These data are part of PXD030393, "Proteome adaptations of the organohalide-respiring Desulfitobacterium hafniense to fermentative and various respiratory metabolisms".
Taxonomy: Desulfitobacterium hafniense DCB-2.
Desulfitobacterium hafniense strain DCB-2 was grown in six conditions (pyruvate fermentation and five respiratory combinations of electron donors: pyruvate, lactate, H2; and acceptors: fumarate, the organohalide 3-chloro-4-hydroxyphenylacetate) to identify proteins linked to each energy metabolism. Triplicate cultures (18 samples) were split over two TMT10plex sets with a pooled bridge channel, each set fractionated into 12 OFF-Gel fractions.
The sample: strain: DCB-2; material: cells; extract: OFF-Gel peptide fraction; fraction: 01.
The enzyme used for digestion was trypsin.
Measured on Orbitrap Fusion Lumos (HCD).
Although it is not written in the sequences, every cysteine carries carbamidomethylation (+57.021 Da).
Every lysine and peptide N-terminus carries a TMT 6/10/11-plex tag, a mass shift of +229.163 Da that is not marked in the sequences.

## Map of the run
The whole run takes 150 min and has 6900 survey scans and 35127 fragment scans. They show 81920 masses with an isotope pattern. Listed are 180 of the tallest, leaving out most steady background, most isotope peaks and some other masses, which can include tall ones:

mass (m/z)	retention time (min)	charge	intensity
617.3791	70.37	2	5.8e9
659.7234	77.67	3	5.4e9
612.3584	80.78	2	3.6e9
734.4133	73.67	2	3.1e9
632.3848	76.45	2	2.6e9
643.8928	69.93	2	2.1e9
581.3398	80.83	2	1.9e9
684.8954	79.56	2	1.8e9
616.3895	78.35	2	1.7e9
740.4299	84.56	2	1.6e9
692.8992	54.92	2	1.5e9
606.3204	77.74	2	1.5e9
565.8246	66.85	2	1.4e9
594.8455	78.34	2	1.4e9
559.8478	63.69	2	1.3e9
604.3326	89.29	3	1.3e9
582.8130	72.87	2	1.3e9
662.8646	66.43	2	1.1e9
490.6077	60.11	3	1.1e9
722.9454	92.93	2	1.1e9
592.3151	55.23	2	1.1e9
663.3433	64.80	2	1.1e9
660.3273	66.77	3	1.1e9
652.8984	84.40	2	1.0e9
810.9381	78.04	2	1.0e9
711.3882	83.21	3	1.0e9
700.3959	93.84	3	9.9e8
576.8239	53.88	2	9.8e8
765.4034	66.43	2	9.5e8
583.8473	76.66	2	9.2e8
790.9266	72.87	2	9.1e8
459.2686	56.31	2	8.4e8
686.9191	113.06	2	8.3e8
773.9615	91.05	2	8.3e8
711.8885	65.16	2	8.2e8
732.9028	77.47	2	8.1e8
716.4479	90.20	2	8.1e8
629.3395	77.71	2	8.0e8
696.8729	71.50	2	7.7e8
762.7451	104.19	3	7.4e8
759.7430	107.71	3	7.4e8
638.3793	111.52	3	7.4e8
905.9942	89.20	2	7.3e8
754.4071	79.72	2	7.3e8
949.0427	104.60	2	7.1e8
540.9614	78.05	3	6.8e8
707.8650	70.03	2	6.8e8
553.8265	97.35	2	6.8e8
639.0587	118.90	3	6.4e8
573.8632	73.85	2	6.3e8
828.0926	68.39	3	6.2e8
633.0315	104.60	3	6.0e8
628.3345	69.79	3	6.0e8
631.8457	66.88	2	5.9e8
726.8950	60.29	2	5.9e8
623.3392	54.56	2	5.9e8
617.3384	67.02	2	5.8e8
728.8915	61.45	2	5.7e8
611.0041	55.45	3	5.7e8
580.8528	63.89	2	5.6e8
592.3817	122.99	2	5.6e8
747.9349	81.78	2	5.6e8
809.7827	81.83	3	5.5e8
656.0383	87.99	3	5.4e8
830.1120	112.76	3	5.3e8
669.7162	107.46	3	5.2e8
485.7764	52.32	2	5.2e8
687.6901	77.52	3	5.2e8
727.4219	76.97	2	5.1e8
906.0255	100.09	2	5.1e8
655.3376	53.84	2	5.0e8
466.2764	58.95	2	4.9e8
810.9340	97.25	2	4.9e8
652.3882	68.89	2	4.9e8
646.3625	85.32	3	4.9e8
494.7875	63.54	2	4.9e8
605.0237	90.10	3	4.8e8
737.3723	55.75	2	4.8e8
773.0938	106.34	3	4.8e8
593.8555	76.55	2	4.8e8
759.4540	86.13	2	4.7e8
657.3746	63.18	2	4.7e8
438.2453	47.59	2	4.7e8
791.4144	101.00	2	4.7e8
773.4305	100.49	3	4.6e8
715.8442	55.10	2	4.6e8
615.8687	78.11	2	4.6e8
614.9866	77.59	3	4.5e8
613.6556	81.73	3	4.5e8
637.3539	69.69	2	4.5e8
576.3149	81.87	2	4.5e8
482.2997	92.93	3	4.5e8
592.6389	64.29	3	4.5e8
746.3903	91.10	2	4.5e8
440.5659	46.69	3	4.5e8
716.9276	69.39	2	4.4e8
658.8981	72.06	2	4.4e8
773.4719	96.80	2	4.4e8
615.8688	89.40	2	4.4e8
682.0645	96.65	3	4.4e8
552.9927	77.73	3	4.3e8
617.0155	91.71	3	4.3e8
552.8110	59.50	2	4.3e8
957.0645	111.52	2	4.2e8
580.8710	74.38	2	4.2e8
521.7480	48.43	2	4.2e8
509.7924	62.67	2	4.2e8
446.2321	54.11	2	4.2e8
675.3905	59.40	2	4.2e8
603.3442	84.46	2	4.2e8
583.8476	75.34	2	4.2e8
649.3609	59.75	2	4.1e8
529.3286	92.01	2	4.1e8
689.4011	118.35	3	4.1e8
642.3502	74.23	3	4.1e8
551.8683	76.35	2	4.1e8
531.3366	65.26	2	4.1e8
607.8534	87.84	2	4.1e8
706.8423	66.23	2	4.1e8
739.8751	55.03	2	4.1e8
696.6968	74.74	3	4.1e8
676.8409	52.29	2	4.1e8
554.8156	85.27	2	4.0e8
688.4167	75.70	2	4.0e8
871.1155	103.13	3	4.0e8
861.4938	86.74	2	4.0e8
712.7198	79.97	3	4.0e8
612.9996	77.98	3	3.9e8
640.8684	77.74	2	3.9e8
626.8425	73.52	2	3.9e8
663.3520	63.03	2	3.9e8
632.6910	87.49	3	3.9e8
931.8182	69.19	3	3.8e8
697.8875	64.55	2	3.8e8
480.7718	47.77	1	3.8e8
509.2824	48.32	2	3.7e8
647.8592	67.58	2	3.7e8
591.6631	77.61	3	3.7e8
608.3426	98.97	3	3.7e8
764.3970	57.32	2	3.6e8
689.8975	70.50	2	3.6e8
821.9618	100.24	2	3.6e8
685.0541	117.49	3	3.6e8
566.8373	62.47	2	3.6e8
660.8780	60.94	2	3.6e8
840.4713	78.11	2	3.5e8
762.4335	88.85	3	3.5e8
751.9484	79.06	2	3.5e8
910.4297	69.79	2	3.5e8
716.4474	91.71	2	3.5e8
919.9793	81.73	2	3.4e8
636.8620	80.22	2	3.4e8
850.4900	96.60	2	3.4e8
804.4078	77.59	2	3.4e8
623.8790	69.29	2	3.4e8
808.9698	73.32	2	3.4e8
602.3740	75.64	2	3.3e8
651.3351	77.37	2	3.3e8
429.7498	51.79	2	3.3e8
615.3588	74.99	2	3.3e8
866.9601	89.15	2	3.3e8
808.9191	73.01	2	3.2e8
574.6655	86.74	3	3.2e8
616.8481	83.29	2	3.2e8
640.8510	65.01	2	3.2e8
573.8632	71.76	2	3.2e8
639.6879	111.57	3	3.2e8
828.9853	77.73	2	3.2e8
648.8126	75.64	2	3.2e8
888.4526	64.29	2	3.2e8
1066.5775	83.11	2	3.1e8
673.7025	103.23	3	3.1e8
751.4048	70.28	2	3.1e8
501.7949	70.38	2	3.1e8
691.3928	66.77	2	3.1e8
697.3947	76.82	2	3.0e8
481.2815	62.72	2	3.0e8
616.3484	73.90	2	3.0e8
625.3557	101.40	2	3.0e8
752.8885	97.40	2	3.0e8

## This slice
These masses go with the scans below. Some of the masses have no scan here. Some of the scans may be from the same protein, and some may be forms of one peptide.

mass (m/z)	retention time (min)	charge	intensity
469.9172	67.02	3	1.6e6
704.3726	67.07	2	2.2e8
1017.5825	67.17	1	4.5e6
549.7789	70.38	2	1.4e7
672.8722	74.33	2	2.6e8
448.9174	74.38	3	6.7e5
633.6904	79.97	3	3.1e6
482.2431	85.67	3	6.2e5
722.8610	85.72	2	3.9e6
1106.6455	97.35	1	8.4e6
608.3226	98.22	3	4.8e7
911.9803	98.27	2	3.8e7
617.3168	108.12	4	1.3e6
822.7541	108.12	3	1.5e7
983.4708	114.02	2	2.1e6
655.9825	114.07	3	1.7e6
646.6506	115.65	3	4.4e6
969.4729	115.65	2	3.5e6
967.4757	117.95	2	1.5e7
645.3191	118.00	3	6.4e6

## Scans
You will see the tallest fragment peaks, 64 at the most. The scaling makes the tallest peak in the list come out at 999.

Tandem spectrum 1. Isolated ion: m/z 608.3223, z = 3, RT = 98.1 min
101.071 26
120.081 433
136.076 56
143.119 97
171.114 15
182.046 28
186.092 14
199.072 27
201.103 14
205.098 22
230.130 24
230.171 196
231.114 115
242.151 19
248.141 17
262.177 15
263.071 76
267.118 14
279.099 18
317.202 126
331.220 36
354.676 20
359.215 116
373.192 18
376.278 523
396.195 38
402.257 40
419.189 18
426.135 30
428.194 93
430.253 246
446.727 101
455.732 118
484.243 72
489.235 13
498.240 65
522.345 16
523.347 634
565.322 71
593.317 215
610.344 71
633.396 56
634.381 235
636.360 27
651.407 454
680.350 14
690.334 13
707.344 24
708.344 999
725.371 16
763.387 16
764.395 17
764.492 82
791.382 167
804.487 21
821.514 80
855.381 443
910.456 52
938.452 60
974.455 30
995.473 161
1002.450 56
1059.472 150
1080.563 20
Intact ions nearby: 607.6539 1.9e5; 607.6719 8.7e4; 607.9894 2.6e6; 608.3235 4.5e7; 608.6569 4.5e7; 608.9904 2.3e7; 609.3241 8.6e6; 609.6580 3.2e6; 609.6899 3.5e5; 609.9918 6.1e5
Leading candidate: EAYDM[+15.9949]FGIQFK
Confidence in the match: almost certain
Peak labels:
708.344 → b4
523.347 → y2
376.278 → y1
651.407 → y3
855.381 → b5
120.081 → immonium F
430.253 → b2
634.381 → y3-NH3
593.317 → b3
230.171 → intact tag
791.382 → b5-CH4SO
995.473 → b7-CH4SO
1059.472 → b7
359.215 → b1
143.119 → GI-CO internal
764.492 → y4
821.514 → y5
263.071 → DM[+15.9949] internal
565.322 → a3
938.452 → b6-CH4SO
633.396 → y3-H2O
1002.450 → b6
136.076 → immonium Y
402.257 → a2
331.220 → a1
974.455 → a6
426.135 → YDM[+15.9949] internal
101.071 → immonium Q
205.098 → FG internal
804.487 → y5-NH3
242.151 → IQ internal
279.099 → YD internal
262.177 → y2++
171.114 → GI internal
680.350 → a4
690.334 → b4-H2O

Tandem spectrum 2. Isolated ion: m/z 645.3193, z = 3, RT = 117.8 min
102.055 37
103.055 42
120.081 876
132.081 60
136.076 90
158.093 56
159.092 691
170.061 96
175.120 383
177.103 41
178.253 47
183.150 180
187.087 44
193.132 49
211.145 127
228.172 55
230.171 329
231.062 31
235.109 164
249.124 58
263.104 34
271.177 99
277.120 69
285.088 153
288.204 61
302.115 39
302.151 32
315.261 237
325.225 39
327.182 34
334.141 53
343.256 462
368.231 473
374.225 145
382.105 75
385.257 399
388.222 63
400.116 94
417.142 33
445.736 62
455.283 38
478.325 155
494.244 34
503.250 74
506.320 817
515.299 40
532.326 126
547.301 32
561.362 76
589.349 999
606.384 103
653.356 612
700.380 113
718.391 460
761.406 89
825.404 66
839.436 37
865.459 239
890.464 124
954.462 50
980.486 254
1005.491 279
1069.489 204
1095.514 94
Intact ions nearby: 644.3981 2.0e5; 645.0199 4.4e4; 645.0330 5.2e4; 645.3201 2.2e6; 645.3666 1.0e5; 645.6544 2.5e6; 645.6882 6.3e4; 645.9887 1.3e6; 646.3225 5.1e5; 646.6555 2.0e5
Leading candidate: IYM[+15.9949]WDDFEGFPLR
Confidence in the match: almost certain
Peak labels:
589.349 → y5
120.081 → immonium F
506.320 → b2
159.092 → immonium W
653.356 → b3
368.231 → y3-NH3
343.256 → b1
718.391 → y6
385.257 → y3
175.120 → y1
230.171 → intact tag
1005.491 → b6-CH4SO
980.486 → y8
865.459 → y7
315.261 → a1
1069.489 → b6
183.150 → PL-CO internal
235.109 → DF-CO internal
478.325 → a2
211.145 → PL internal
532.326 → y4
890.464 → b5-CH4SO
700.380 → y6-H2O
271.177 → y2-NH3
1095.514 → y9
136.076 → immonium Y
277.120 → FE internal
288.204 → y2
249.124 → FE-CO internal
158.093 → y1-NH3
334.141 → FEG internal
954.462 → b5
193.132 → y3++
515.299 → y4-NH3
302.115 → WD internal
102.055 → immonium E
839.436 → b4
263.104 → DF internal
417.142 → WDD internal
302.151 → GFP internal
231.062 → DD internal

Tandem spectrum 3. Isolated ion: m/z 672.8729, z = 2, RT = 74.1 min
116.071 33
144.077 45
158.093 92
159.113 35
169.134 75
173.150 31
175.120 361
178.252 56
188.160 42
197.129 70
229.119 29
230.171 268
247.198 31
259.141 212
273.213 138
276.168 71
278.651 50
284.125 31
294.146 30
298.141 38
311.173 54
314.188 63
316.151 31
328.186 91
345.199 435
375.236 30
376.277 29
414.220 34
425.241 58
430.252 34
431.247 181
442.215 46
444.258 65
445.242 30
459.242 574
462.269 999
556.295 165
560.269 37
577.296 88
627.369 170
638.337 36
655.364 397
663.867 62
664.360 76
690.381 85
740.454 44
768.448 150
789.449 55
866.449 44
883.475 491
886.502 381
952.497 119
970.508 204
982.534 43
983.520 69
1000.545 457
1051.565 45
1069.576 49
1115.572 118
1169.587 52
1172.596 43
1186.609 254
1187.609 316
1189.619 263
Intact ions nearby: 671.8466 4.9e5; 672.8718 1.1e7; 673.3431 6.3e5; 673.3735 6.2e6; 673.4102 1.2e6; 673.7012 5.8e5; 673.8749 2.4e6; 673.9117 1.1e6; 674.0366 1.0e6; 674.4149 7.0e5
Leading candidate: DNPVIDSVTR
Confidence in the match: almost certain
Peak labels:
462.269 → y4
459.242 → b2
883.475 → b6
1000.545 → y9
345.199 → b1
655.364 → b4
886.502 → y8
175.120 → y1
230.171 → intact tag
259.141 → y2-NH3
970.508 → b7
431.247 → a2
627.369 → a4
556.295 → b3
768.448 → b5
952.497 → b7-H2O
158.093 → y1-NH3
328.186 → VID internal
577.296 → y5
690.381 → y6
664.360 → p-NH3++
169.134 → PV-CO internal
276.168 → y2
197.129 → PV internal
983.520 → y9-NH3
444.258 → y4-H2O
663.867 → p-H2O++
425.241 → PVID internal
789.449 → y7
311.173 → NPV internal
1069.576 → b8
442.215 → b2-NH3
1051.565 → b8-H2O
740.454 → a5
866.449 → b6-NH3
982.534 → y9-H2O
298.141 → IDS-H2O internal
560.269 → y5-NH3
638.337 → b4-NH3
316.151 → IDS internal
445.242 → y4-NH3
375.236 → y3
229.119 → ID internal

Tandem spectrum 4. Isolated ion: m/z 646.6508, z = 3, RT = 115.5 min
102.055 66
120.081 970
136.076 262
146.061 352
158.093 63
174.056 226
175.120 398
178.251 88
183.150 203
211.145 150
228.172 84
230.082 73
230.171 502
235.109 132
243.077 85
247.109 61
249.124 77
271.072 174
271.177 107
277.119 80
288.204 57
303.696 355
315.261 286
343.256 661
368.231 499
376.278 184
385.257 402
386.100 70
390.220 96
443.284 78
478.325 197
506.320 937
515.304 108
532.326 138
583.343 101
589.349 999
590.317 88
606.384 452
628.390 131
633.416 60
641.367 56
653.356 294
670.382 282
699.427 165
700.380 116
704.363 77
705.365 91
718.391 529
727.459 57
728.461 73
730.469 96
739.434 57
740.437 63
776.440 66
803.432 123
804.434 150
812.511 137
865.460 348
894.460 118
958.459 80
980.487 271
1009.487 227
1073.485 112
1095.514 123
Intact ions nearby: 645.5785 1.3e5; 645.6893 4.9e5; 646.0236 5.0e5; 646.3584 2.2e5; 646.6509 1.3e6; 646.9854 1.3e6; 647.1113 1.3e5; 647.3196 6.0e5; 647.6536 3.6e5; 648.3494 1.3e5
Relative to scan 2, this peptide measures about 3.99 Da heavier. Shared peaks include scan 2's y2, y3, y4, y5, y6, y7, y8 and y9. Moved by the same mass: that scan's b5 to 958.459, b6 to 1073.485.
Leading candidate: IYM[+15.9949]W[+3.9949]DDFEGFPLR
Confidence in the match: highly likely
Peak labels:
589.349 → y5
120.081 → immonium F
506.320 → b2
343.256 → b1
718.391 → y6
230.171 → intact tag
368.231 → y3-NH3
385.257 → y3
175.120 → y1
865.460 → y7
653.356 → b3
315.261 → a1
980.487 → y8
136.076 → immonium Y
1009.487 → b6-CH4SO
183.150 → PL-CO internal
478.325 → a2
211.145 → PL internal
532.326 → y4
1095.514 → y9
894.460 → b5-CH4SO
700.380 → y6-H2O
1073.485 → b6
515.304 → y4-NH3
271.177 → y2-NH3
958.459 → b5
277.119 → FE internal
249.124 → FE-CO internal
102.055 → immonium E
158.093 → y1-NH3
288.204 → y2

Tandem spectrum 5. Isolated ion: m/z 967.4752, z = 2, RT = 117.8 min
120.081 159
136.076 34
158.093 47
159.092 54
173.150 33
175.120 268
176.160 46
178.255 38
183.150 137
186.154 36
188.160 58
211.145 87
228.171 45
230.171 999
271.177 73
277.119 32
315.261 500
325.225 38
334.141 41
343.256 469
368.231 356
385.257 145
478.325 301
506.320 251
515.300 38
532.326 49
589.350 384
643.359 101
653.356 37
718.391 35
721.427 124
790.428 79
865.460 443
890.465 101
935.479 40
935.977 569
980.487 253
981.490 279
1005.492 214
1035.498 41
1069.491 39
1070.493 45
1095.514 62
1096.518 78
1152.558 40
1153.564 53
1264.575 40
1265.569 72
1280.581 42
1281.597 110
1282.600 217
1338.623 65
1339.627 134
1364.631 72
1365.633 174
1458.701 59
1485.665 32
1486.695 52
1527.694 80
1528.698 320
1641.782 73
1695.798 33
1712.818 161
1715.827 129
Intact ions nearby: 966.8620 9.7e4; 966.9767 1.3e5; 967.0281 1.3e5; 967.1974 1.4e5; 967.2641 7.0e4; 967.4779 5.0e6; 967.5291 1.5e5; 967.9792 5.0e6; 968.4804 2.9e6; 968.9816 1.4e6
Same neutral mass as scan 2, at another charge and at about the same time. The peaks in common include that scan's y1, y3, y4, y5, y6, y7, y8 and y9.
Leading candidate: IYM[+15.9949]WDDFEGFPLR
Confidence in the match: almost certain
Peak labels:
230.171 → intact tag
315.261 → a1
343.256 → b1
865.460 → y7
589.350 → y5
368.231 → y3-NH3
478.325 → a2
981.490 → y8 M+1
175.120 → y1
980.487 → y8
506.320 → b2
1005.492 → b6-CH4SO
120.081 → immonium F
385.257 → y3
183.150 → PL-CO internal
1281.597 → y10
890.465 → b5-CH4SO
211.145 → PL internal
1527.694 → y12-CH4SO
1096.518 → y9 M+1
271.177 → y2-NH3
1364.631 → y11-CH4SO
1338.623 → b9-CH4SO
1095.514 → y9
159.092 → immonium W
1153.564 → b7-CH4SO M+1
532.326 → y4
158.093 → y1-NH3
1070.493 → b6 M+1
334.141 → FEG internal
1264.575 → y10-NH3
935.479 → p-CH4SO++
1152.558 → b7-CH4SO
1069.491 → b6
515.300 → y4-NH3
653.356 → b3
718.391 → y6
136.076 → immonium Y
277.119 → FE internal

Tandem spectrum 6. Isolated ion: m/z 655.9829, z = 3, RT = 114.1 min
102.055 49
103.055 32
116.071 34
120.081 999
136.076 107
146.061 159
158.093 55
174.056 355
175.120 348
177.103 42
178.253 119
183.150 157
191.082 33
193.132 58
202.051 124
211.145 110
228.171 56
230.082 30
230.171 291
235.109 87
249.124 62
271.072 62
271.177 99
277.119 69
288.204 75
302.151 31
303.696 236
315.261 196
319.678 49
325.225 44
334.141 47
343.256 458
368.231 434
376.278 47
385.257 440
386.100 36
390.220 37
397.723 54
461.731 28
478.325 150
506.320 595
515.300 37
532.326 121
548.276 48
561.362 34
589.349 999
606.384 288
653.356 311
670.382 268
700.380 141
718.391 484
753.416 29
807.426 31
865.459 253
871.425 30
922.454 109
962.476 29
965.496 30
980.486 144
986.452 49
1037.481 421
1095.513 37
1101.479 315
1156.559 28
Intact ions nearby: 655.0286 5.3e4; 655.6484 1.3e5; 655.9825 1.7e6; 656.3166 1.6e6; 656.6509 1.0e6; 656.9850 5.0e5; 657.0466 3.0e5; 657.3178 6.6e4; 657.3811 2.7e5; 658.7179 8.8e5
Compared with scan 2, this peptide measures about 31.99 Da heavier. Shared peaks include that scan's y3, y3++, y4, y5, y6, y7, y8 and y9. Moved by the same mass: scan 2's b4 to 871.425, b5 to 986.452, b6 to 1101.479.
Leading candidate: IYM[+15.9949]W[+31.9898]DDFEGFPLR
Confidence in the match: highly likely
Peak labels:
120.081 → immonium F
589.349 → y5
506.320 → b2
718.391 → y6
343.256 → b1
385.257 → y3
368.231 → y3-NH3
1037.481 → b6-CH4SO
175.120 → y1
1101.479 → b6
653.356 → b3
230.171 → intact tag
865.459 → y7
315.261 → a1
183.150 → PL-CO internal
478.325 → a2
980.486 → y8
700.380 → y6-H2O
532.326 → y4
211.145 → PL internal
922.454 → b5-CH4SO
136.076 → immonium Y
271.177 → y2-NH3
288.204 → y2
277.119 → FE internal
249.124 → FE-CO internal
193.132 → y3++
158.093 → y1-NH3
986.452 → b5
102.055 → immonium E
334.141 → FEG internal
515.300 → y4-NH3
1095.513 → y9
807.426 → b4-CH4SO
302.151 → GFP internal
871.425 → b4
962.476 → y8-H2O

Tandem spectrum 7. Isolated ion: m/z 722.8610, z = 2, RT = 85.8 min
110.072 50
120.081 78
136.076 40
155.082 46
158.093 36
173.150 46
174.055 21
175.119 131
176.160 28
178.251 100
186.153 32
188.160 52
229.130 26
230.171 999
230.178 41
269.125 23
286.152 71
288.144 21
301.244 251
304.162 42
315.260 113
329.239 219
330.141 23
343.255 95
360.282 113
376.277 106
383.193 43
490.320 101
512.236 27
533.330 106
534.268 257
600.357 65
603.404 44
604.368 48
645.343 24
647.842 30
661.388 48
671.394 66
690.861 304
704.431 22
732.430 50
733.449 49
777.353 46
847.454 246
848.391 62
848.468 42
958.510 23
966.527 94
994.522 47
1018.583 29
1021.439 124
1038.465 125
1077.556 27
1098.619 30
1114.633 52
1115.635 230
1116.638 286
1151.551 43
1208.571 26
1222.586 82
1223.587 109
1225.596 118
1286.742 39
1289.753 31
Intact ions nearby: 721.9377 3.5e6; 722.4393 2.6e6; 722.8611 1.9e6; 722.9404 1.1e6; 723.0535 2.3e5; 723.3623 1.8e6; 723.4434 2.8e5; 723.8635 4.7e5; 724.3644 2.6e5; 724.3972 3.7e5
Leading candidate: IW[+3.9949]AGADFM[+15.9949]ER
Confidence in the match: highly likely
Peak labels:
230.171 → intact tag
690.861 → p-CH4SO++
534.268 → y4-CH4SO
847.454 → b6
175.119 → y1
1038.465 → y9-CH4SO
315.260 → a1
533.330 → b2
343.255 → b1
966.527 → a7
120.081 → immonium F
286.152 → y2-H2O
848.391 → y8-CH4SO
732.430 → b5
604.368 → b3
661.388 → b4
994.522 → b7
777.353 → y7-CH4SO
304.162 → y2
158.093 → y1-NH3
1077.556 → b8-CH4SO
704.431 → a5

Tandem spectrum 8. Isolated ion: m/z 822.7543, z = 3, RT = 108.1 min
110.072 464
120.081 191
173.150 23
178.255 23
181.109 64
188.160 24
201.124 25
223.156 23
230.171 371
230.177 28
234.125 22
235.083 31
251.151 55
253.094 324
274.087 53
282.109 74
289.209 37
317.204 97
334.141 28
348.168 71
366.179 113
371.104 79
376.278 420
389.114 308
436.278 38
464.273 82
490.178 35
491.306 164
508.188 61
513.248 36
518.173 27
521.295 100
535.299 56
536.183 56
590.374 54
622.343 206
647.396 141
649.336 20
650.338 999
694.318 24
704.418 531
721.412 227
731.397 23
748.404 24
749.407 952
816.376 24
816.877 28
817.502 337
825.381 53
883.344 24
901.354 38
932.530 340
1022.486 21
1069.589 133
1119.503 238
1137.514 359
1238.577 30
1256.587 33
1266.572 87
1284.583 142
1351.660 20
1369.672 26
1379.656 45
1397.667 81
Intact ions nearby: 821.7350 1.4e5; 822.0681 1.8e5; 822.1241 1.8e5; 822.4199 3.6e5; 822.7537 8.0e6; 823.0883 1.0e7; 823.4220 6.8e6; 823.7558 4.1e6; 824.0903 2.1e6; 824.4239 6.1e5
Leading candidate: SFGEVP[+15.9949]CDFLHDIGGVDK
Confidence in the match: highly likely
Peak labels:
650.338 → b4
749.407 → b5
704.418 → y5
110.072 → immonium H
376.278 → y1
230.171 → intact tag
1137.514 → b8
932.530 → y7
817.502 → y6
253.094 → HD internal
389.114 → P[+15.9949]CD internal
1119.503 → b8-H2O
721.412 → a5
622.343 → a4
120.081 → immonium F
491.306 → y2
1284.583 → b9
647.396 → y4
1069.589 → y8
366.179 → LHD internal
521.295 → b3
317.204 → b1
1266.572 → b9-H2O
464.273 → b2
1397.667 → b10
536.183 → P[+15.9949]CDF internal
535.299 → y8++
251.151 → LH internal
590.374 → y3
825.381 → b12++
274.087 → P[+15.9949]C internal
1379.656 → b10-H2O
436.278 → a2
289.209 → a1
513.248 → DFLH internal
1256.587 → a9
334.141 → FGE internal
816.877 → b12-H2O++ M+1
1369.672 → a10
816.376 → b12-H2O++
731.397 → b5-H2O
223.156 → LH-CO internal
1022.486 → b7

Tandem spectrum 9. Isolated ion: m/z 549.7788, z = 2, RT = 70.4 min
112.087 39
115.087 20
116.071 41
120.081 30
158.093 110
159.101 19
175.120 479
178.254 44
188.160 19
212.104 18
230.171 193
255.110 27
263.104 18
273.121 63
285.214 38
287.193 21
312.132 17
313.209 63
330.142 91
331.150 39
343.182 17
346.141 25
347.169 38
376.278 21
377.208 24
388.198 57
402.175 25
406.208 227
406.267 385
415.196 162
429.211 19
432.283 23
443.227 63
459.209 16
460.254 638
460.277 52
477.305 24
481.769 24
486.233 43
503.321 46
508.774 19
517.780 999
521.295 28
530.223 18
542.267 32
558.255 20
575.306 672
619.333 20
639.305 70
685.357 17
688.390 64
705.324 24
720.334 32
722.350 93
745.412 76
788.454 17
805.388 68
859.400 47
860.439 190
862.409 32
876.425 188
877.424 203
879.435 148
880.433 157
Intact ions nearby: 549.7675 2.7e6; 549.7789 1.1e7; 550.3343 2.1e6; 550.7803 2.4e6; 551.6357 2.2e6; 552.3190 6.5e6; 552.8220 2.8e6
Leading candidate: M[+15.9949]FDIGDR
Confidence in the match: almost certain
Peak labels:
517.780 → p-CH4SO++
575.306 → b3-CH4SO
460.254 → y4
175.120 → y1
230.171 → intact tag
860.439 → b6-CH4SO
158.093 → y1-NH3
722.350 → y6
330.142 → y3-NH3
745.412 → b5-CH4SO
639.305 → b3
688.390 → b4-CH4SO
443.227 → y4-NH3
273.121 → y2-NH3
460.277 → b2-CH4SO
112.087 → immonium R-NH3
347.169 → y3
120.081 → immonium F
705.324 → y6-NH3
377.208 → b1
558.255 → y5-NH3

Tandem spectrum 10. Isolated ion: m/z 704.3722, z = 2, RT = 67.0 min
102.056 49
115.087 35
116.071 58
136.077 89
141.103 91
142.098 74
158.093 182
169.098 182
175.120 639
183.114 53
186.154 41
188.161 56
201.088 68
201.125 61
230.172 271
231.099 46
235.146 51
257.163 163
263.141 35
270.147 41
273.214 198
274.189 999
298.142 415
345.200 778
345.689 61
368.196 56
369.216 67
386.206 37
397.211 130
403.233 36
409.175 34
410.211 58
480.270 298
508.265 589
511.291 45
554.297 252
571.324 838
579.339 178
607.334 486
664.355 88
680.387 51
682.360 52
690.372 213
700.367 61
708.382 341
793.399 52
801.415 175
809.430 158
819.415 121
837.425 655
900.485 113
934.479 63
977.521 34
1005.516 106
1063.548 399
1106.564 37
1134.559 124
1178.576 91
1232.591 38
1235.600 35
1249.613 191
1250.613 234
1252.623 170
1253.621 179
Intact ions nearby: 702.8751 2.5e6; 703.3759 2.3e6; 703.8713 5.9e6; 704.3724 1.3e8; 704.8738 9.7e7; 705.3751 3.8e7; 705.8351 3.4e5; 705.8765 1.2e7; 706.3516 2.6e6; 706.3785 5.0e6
Leading candidate: DYVTEPAEVR
Confidence in the match: almost certain
Peak labels:
274.189 → y2
571.324 → y5
345.200 → b1
837.425 → b5
175.120 → y1
508.265 → b2
607.334 → b3
298.142 → EPA internal
1063.548 → y9
708.382 → b4
480.270 → a2
230.172 → intact tag
554.297 → y5-NH3
690.372 → b4-H2O
169.098 → PA internal
158.093 → y1-NH3
579.339 → a3
801.415 → y7
257.163 → y2-NH3
809.430 → a5
397.211 → PAEV internal
1134.559 → b8
819.415 → b5-H2O
900.485 → y8
1005.516 → b7
141.103 → PA-CO internal
136.077 → immonium Y
201.088 → AE internal
934.479 → b6
700.367 → y6
201.125 → VT internal
183.114 → VT-H2O internal
682.360 → y6-H2O
235.146 → YV-CO internal
680.387 → a4
102.056 → immonium E
231.099 → TE internal
386.206 → y3-NH3
1106.564 → a8
403.233 → y3
263.141 → YV internal
977.521 → a7

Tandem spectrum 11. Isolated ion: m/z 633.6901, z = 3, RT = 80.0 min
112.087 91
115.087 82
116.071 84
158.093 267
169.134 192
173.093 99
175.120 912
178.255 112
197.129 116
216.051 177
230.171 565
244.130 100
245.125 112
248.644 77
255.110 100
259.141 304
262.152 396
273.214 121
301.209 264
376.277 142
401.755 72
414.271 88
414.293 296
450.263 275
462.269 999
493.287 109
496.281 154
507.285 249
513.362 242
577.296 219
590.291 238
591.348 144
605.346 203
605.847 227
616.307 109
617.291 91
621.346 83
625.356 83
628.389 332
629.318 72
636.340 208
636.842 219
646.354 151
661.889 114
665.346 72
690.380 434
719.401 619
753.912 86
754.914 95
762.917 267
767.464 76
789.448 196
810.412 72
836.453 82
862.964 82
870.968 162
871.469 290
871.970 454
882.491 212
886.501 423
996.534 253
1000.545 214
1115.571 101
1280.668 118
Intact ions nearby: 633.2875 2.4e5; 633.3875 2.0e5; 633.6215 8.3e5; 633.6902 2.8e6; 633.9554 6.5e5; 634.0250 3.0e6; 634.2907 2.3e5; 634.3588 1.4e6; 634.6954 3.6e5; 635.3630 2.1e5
Relative to scan 3, this peptide measures about 554.32 Da heavier. Recurring here: scan 3's y1, y4, y5, y6, y7, y8 and y9.
Leading candidate: AIVDRDNPVIDSVTR
Confidence in the match: almost certain
Peak labels:
462.269 → y4
175.120 → y1
719.401 → b11++
230.171 → intact tag
690.380 → y6
886.501 → y8
628.389 → b4
259.141 → y2-NH3
414.293 → b2
450.263 → b6++
158.093 → y1-NH3
762.917 → b12++
301.209 → b1
996.534 → b7-NH3
507.285 → b7++
513.362 → b3
605.847 → b9++ M+1
577.296 → y5
636.842 → y11++ M+1
1000.545 → y9
882.491 → b6-NH3
636.340 → y11++
605.346 → b9++
789.448 → y7
169.134 → PV-CO internal
273.214 → a1
197.129 → PV internal
661.889 → b10++
1115.571 → y10
112.087 → immonium R-NH3
753.912 → b12-H2O++
767.464 → b5-NH3

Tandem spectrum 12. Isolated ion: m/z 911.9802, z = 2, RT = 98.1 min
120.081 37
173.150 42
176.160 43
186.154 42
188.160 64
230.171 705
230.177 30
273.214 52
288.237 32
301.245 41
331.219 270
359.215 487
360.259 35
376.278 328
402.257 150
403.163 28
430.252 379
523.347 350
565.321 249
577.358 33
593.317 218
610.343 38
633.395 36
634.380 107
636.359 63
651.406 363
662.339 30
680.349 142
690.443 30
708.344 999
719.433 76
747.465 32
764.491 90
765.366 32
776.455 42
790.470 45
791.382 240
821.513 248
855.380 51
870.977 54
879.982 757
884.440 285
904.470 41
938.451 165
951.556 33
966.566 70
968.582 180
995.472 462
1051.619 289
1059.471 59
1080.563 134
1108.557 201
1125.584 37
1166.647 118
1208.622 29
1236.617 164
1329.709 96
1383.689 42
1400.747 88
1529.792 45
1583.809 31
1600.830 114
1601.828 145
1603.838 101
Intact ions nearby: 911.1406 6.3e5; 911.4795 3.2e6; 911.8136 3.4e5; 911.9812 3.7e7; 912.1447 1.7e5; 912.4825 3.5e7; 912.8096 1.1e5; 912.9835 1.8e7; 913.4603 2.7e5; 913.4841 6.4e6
Same neutral mass as scan 1, at another charge and at about the same time. The peaks in common include that scan's b4, b5, b7, y1, y2, y3, y4 and y5.
Leading candidate: EAYDM[+15.9949]FGIQFK
Confidence in the match: almost certain
Peak labels:
708.344 → b4
879.982 → p-CH4SO++
230.171 → intact tag
359.215 → b1
995.472 → b7-CH4SO
430.252 → b2
651.406 → y3
523.347 → y2
376.278 → y1
1051.619 → y7-CH4SO
331.219 → a1
565.321 → a3
821.513 → y5
791.382 → b5-CH4SO
593.317 → b3
1108.557 → b8-CH4SO
968.582 → y6
938.451 → b6-CH4SO
1236.617 → b9-CH4SO
402.257 → a2
680.349 → a4
1166.647 → y8-CH4SO
634.380 → y3-NH3
1329.709 → y9-CH4SO
764.491 → y4
1400.747 → y10-CH4SO
1059.471 → b7
855.380 → b5
1383.689 → b10-CH4SO
120.081 → immonium F
633.395 → y3-H2O
951.556 → y6-NH3
747.465 → y4-NH3

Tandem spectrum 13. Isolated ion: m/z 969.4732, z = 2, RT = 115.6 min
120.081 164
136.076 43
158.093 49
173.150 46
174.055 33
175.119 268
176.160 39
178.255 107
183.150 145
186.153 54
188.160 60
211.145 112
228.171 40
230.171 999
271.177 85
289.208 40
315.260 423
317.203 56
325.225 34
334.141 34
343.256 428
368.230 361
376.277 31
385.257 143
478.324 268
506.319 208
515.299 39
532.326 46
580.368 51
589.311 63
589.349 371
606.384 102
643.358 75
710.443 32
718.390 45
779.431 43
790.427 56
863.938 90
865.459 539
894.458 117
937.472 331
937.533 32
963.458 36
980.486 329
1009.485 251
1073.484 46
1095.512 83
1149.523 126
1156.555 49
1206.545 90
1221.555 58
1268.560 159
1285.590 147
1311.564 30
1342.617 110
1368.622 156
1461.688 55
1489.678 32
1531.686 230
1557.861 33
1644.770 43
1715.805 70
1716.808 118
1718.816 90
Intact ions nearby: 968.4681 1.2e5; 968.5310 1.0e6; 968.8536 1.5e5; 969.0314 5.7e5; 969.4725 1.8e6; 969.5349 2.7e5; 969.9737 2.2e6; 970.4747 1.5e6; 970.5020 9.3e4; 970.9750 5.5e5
Same neutral mass as scan 4, in a different charge state and at about the same time. Recurring here: that scan's y1, y3, y4, y5, y6, y7, y8 and y9.
Leading candidate: IYM[+15.9949]W[+3.9949]DDFEGFPLR
Confidence in the match: highly likely
Peak labels:
230.171 → intact tag
865.459 → y7
343.256 → b1
315.260 → a1
589.349 → y5
368.230 → y3-NH3
937.472 → p-CH4SO++
980.486 → y8
478.324 → a2
175.119 → y1
1009.485 → b6-CH4SO
1531.686 → y12-CH4SO
506.319 → b2
120.081 → immonium F
1268.560 → y10-NH3
1368.622 → y11-CH4SO
1285.590 → y10
183.150 → PL-CO internal
385.257 → y3
894.458 → b5-CH4SO
211.145 → PL internal
1342.617 → b9-CH4SO
271.177 → y2-NH3
1095.512 → y9
1156.555 → b7-CH4SO
158.093 → y1-NH3
532.326 → y4
1073.484 → b6
718.390 → y6
136.076 → immonium Y
779.431 → b4-CH4SO
515.299 → y4-NH3
963.458 → y8-NH3
334.141 → FEG internal

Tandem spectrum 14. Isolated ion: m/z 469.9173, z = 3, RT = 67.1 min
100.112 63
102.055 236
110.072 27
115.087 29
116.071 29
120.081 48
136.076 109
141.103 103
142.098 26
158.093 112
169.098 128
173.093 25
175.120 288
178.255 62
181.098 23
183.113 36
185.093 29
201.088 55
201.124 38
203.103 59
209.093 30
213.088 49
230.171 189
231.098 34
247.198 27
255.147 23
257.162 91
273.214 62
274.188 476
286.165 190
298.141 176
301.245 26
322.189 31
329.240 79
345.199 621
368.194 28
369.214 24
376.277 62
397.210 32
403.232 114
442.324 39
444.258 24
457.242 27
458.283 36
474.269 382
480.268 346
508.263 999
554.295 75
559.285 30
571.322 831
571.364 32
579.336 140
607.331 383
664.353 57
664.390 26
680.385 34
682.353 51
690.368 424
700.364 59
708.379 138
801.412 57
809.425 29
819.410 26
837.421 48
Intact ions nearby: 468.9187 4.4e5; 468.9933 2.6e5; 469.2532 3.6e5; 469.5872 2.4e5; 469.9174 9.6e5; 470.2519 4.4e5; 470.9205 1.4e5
The same neutral mass as scan 10, in a different charge state and at about the same time. The peaks in common include scan 10's b4, b5, y1, y2, y3, y5, y6 and y7.
Leading candidate: DYVTEPAEVR
Confidence in the match: almost certain
Peak labels:
508.263 → b2
571.322 → y5
345.199 → b1
274.188 → y2
690.368 → b4-H2O
607.331 → b3
474.269 → y4
480.268 → a2
175.120 → y1
102.055 → immonium E
286.165 → y5++
230.171 → intact tag
298.141 → EPA internal
579.336 → a3
708.379 → b4
169.098 → PA internal
403.232 → y3
158.093 → y1-NH3
136.076 → immonium Y
141.103 → PA-CO internal
257.162 → y2-NH3
554.295 → y5-NH3
203.103 → TE-CO internal
700.364 → y6
801.412 → y7
201.088 → AE internal
682.353 → y6-H2O
213.088 → TE-H2O internal
837.421 → b5
201.124 → VT internal
183.113 → VT-H2O internal
231.098 → TE internal
680.385 → a4
397.210 → PAEV internal
809.425 → a5
457.242 → y4-NH3
819.410 → b5-H2O
173.093 → AE-CO internal

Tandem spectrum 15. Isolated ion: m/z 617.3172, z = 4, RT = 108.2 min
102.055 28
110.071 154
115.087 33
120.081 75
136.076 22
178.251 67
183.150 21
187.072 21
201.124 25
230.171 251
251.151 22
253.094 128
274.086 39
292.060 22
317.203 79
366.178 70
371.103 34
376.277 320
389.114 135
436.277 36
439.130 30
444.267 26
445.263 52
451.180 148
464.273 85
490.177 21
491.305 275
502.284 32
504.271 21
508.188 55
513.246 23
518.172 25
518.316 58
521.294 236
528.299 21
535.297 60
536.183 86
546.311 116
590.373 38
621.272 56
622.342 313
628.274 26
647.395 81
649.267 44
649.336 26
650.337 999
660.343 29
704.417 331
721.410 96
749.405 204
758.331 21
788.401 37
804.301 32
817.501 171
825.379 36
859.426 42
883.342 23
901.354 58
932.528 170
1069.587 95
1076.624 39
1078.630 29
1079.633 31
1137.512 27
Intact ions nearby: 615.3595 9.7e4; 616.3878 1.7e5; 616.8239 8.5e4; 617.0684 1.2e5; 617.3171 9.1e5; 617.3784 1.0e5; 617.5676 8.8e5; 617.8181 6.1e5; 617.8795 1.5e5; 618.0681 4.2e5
Same neutral mass as scan 8, in a different charge state and at about the same time. Shared peaks include scan 8's y2, y3, y4, y5, y6, y7, y8 and y8++.
Leading candidate: SFGEVP[+15.9949]CDFLHDIGGVDK
Confidence in the match: more likely than not
Peak labels:
650.337 → b4
704.417 → y5
376.277 → y1
622.342 → a4
491.305 → y2
230.171 → intact tag
521.294 → b3
749.405 → b5
817.501 → y6
932.528 → y7
110.071 → immonium H
389.114 → P[+15.9949]CD internal
253.094 → HD internal
721.410 → a5
1069.587 → y8
536.183 → P[+15.9949]CDF internal
464.273 → b2
647.395 → y4
317.203 → b1
120.081 → immonium F
366.178 → LHD internal
535.297 → y8++
649.267 → P[+15.9949]CDFL internal
859.426 → y13++
274.086 → P[+15.9949]C internal
590.373 → y3
436.277 → a2
825.379 → b12++
102.055 → immonium E
1137.512 → b8
513.246 → DFLH internal
251.151 → LH internal
187.072 → GE internal

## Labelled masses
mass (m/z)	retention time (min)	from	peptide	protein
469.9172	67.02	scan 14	DYVTEPAEVR	nuoC
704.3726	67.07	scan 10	DYVTEPAEVR	nuoC
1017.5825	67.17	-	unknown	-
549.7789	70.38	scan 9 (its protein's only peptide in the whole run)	M[+15.9949]FDIGDR	Transcriptional regulator, CarD family (B8G1T6) (rests on one peptide)
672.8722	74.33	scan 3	DNPVIDSVTR	nuoC
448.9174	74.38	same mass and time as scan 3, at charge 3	DNPVIDSVTR	nuoC
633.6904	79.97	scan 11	AIVDRDNPVIDSVTR	nuoC
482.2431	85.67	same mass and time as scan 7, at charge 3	IW[+3.9949]AGADFM[+15.9949]ER	nuoC
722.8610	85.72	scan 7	IW[+3.9949]AGADFM[+15.9949]ER	nuoC
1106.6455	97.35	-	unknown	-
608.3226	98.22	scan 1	EAYDM[+15.9949]FGIQFK	nuoC
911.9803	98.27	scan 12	EAYDM[+15.9949]FGIQFK	nuoC
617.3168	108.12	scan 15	SFGEVP[+15.9949]CDFLHDIGGVDK (uncertain)	nuoC, if the peptide is right
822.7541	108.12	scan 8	SFGEVP[+15.9949]CDFLHDIGGVDK	nuoC
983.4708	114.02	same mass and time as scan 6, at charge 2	IYM[+15.9949]W[+31.9898]DDFEGFPLR	nuoC
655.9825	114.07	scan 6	IYM[+15.9949]W[+31.9898]DDFEGFPLR	nuoC
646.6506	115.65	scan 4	IYM[+15.9949]W[+3.9949]DDFEGFPLR	nuoC
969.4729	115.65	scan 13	IYM[+15.9949]W[+3.9949]DDFEGFPLR	nuoC
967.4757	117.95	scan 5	IYM[+15.9949]WDDFEGFPLR	nuoC
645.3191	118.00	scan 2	IYM[+15.9949]WDDFEGFPLR	nuoC

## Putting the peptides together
- Scans 1, 2, 3, 4, 5, 6, 7, 8, 10, 11, 12, 13 and 14: 7 peptides of NADH-quinone oxidoreductase subunit C (nuoC, B8FRK5). These scans cover residues 47-64, 87-122, 130-142 and 144-153 of its 163 residues. Scan 15 may belong here too.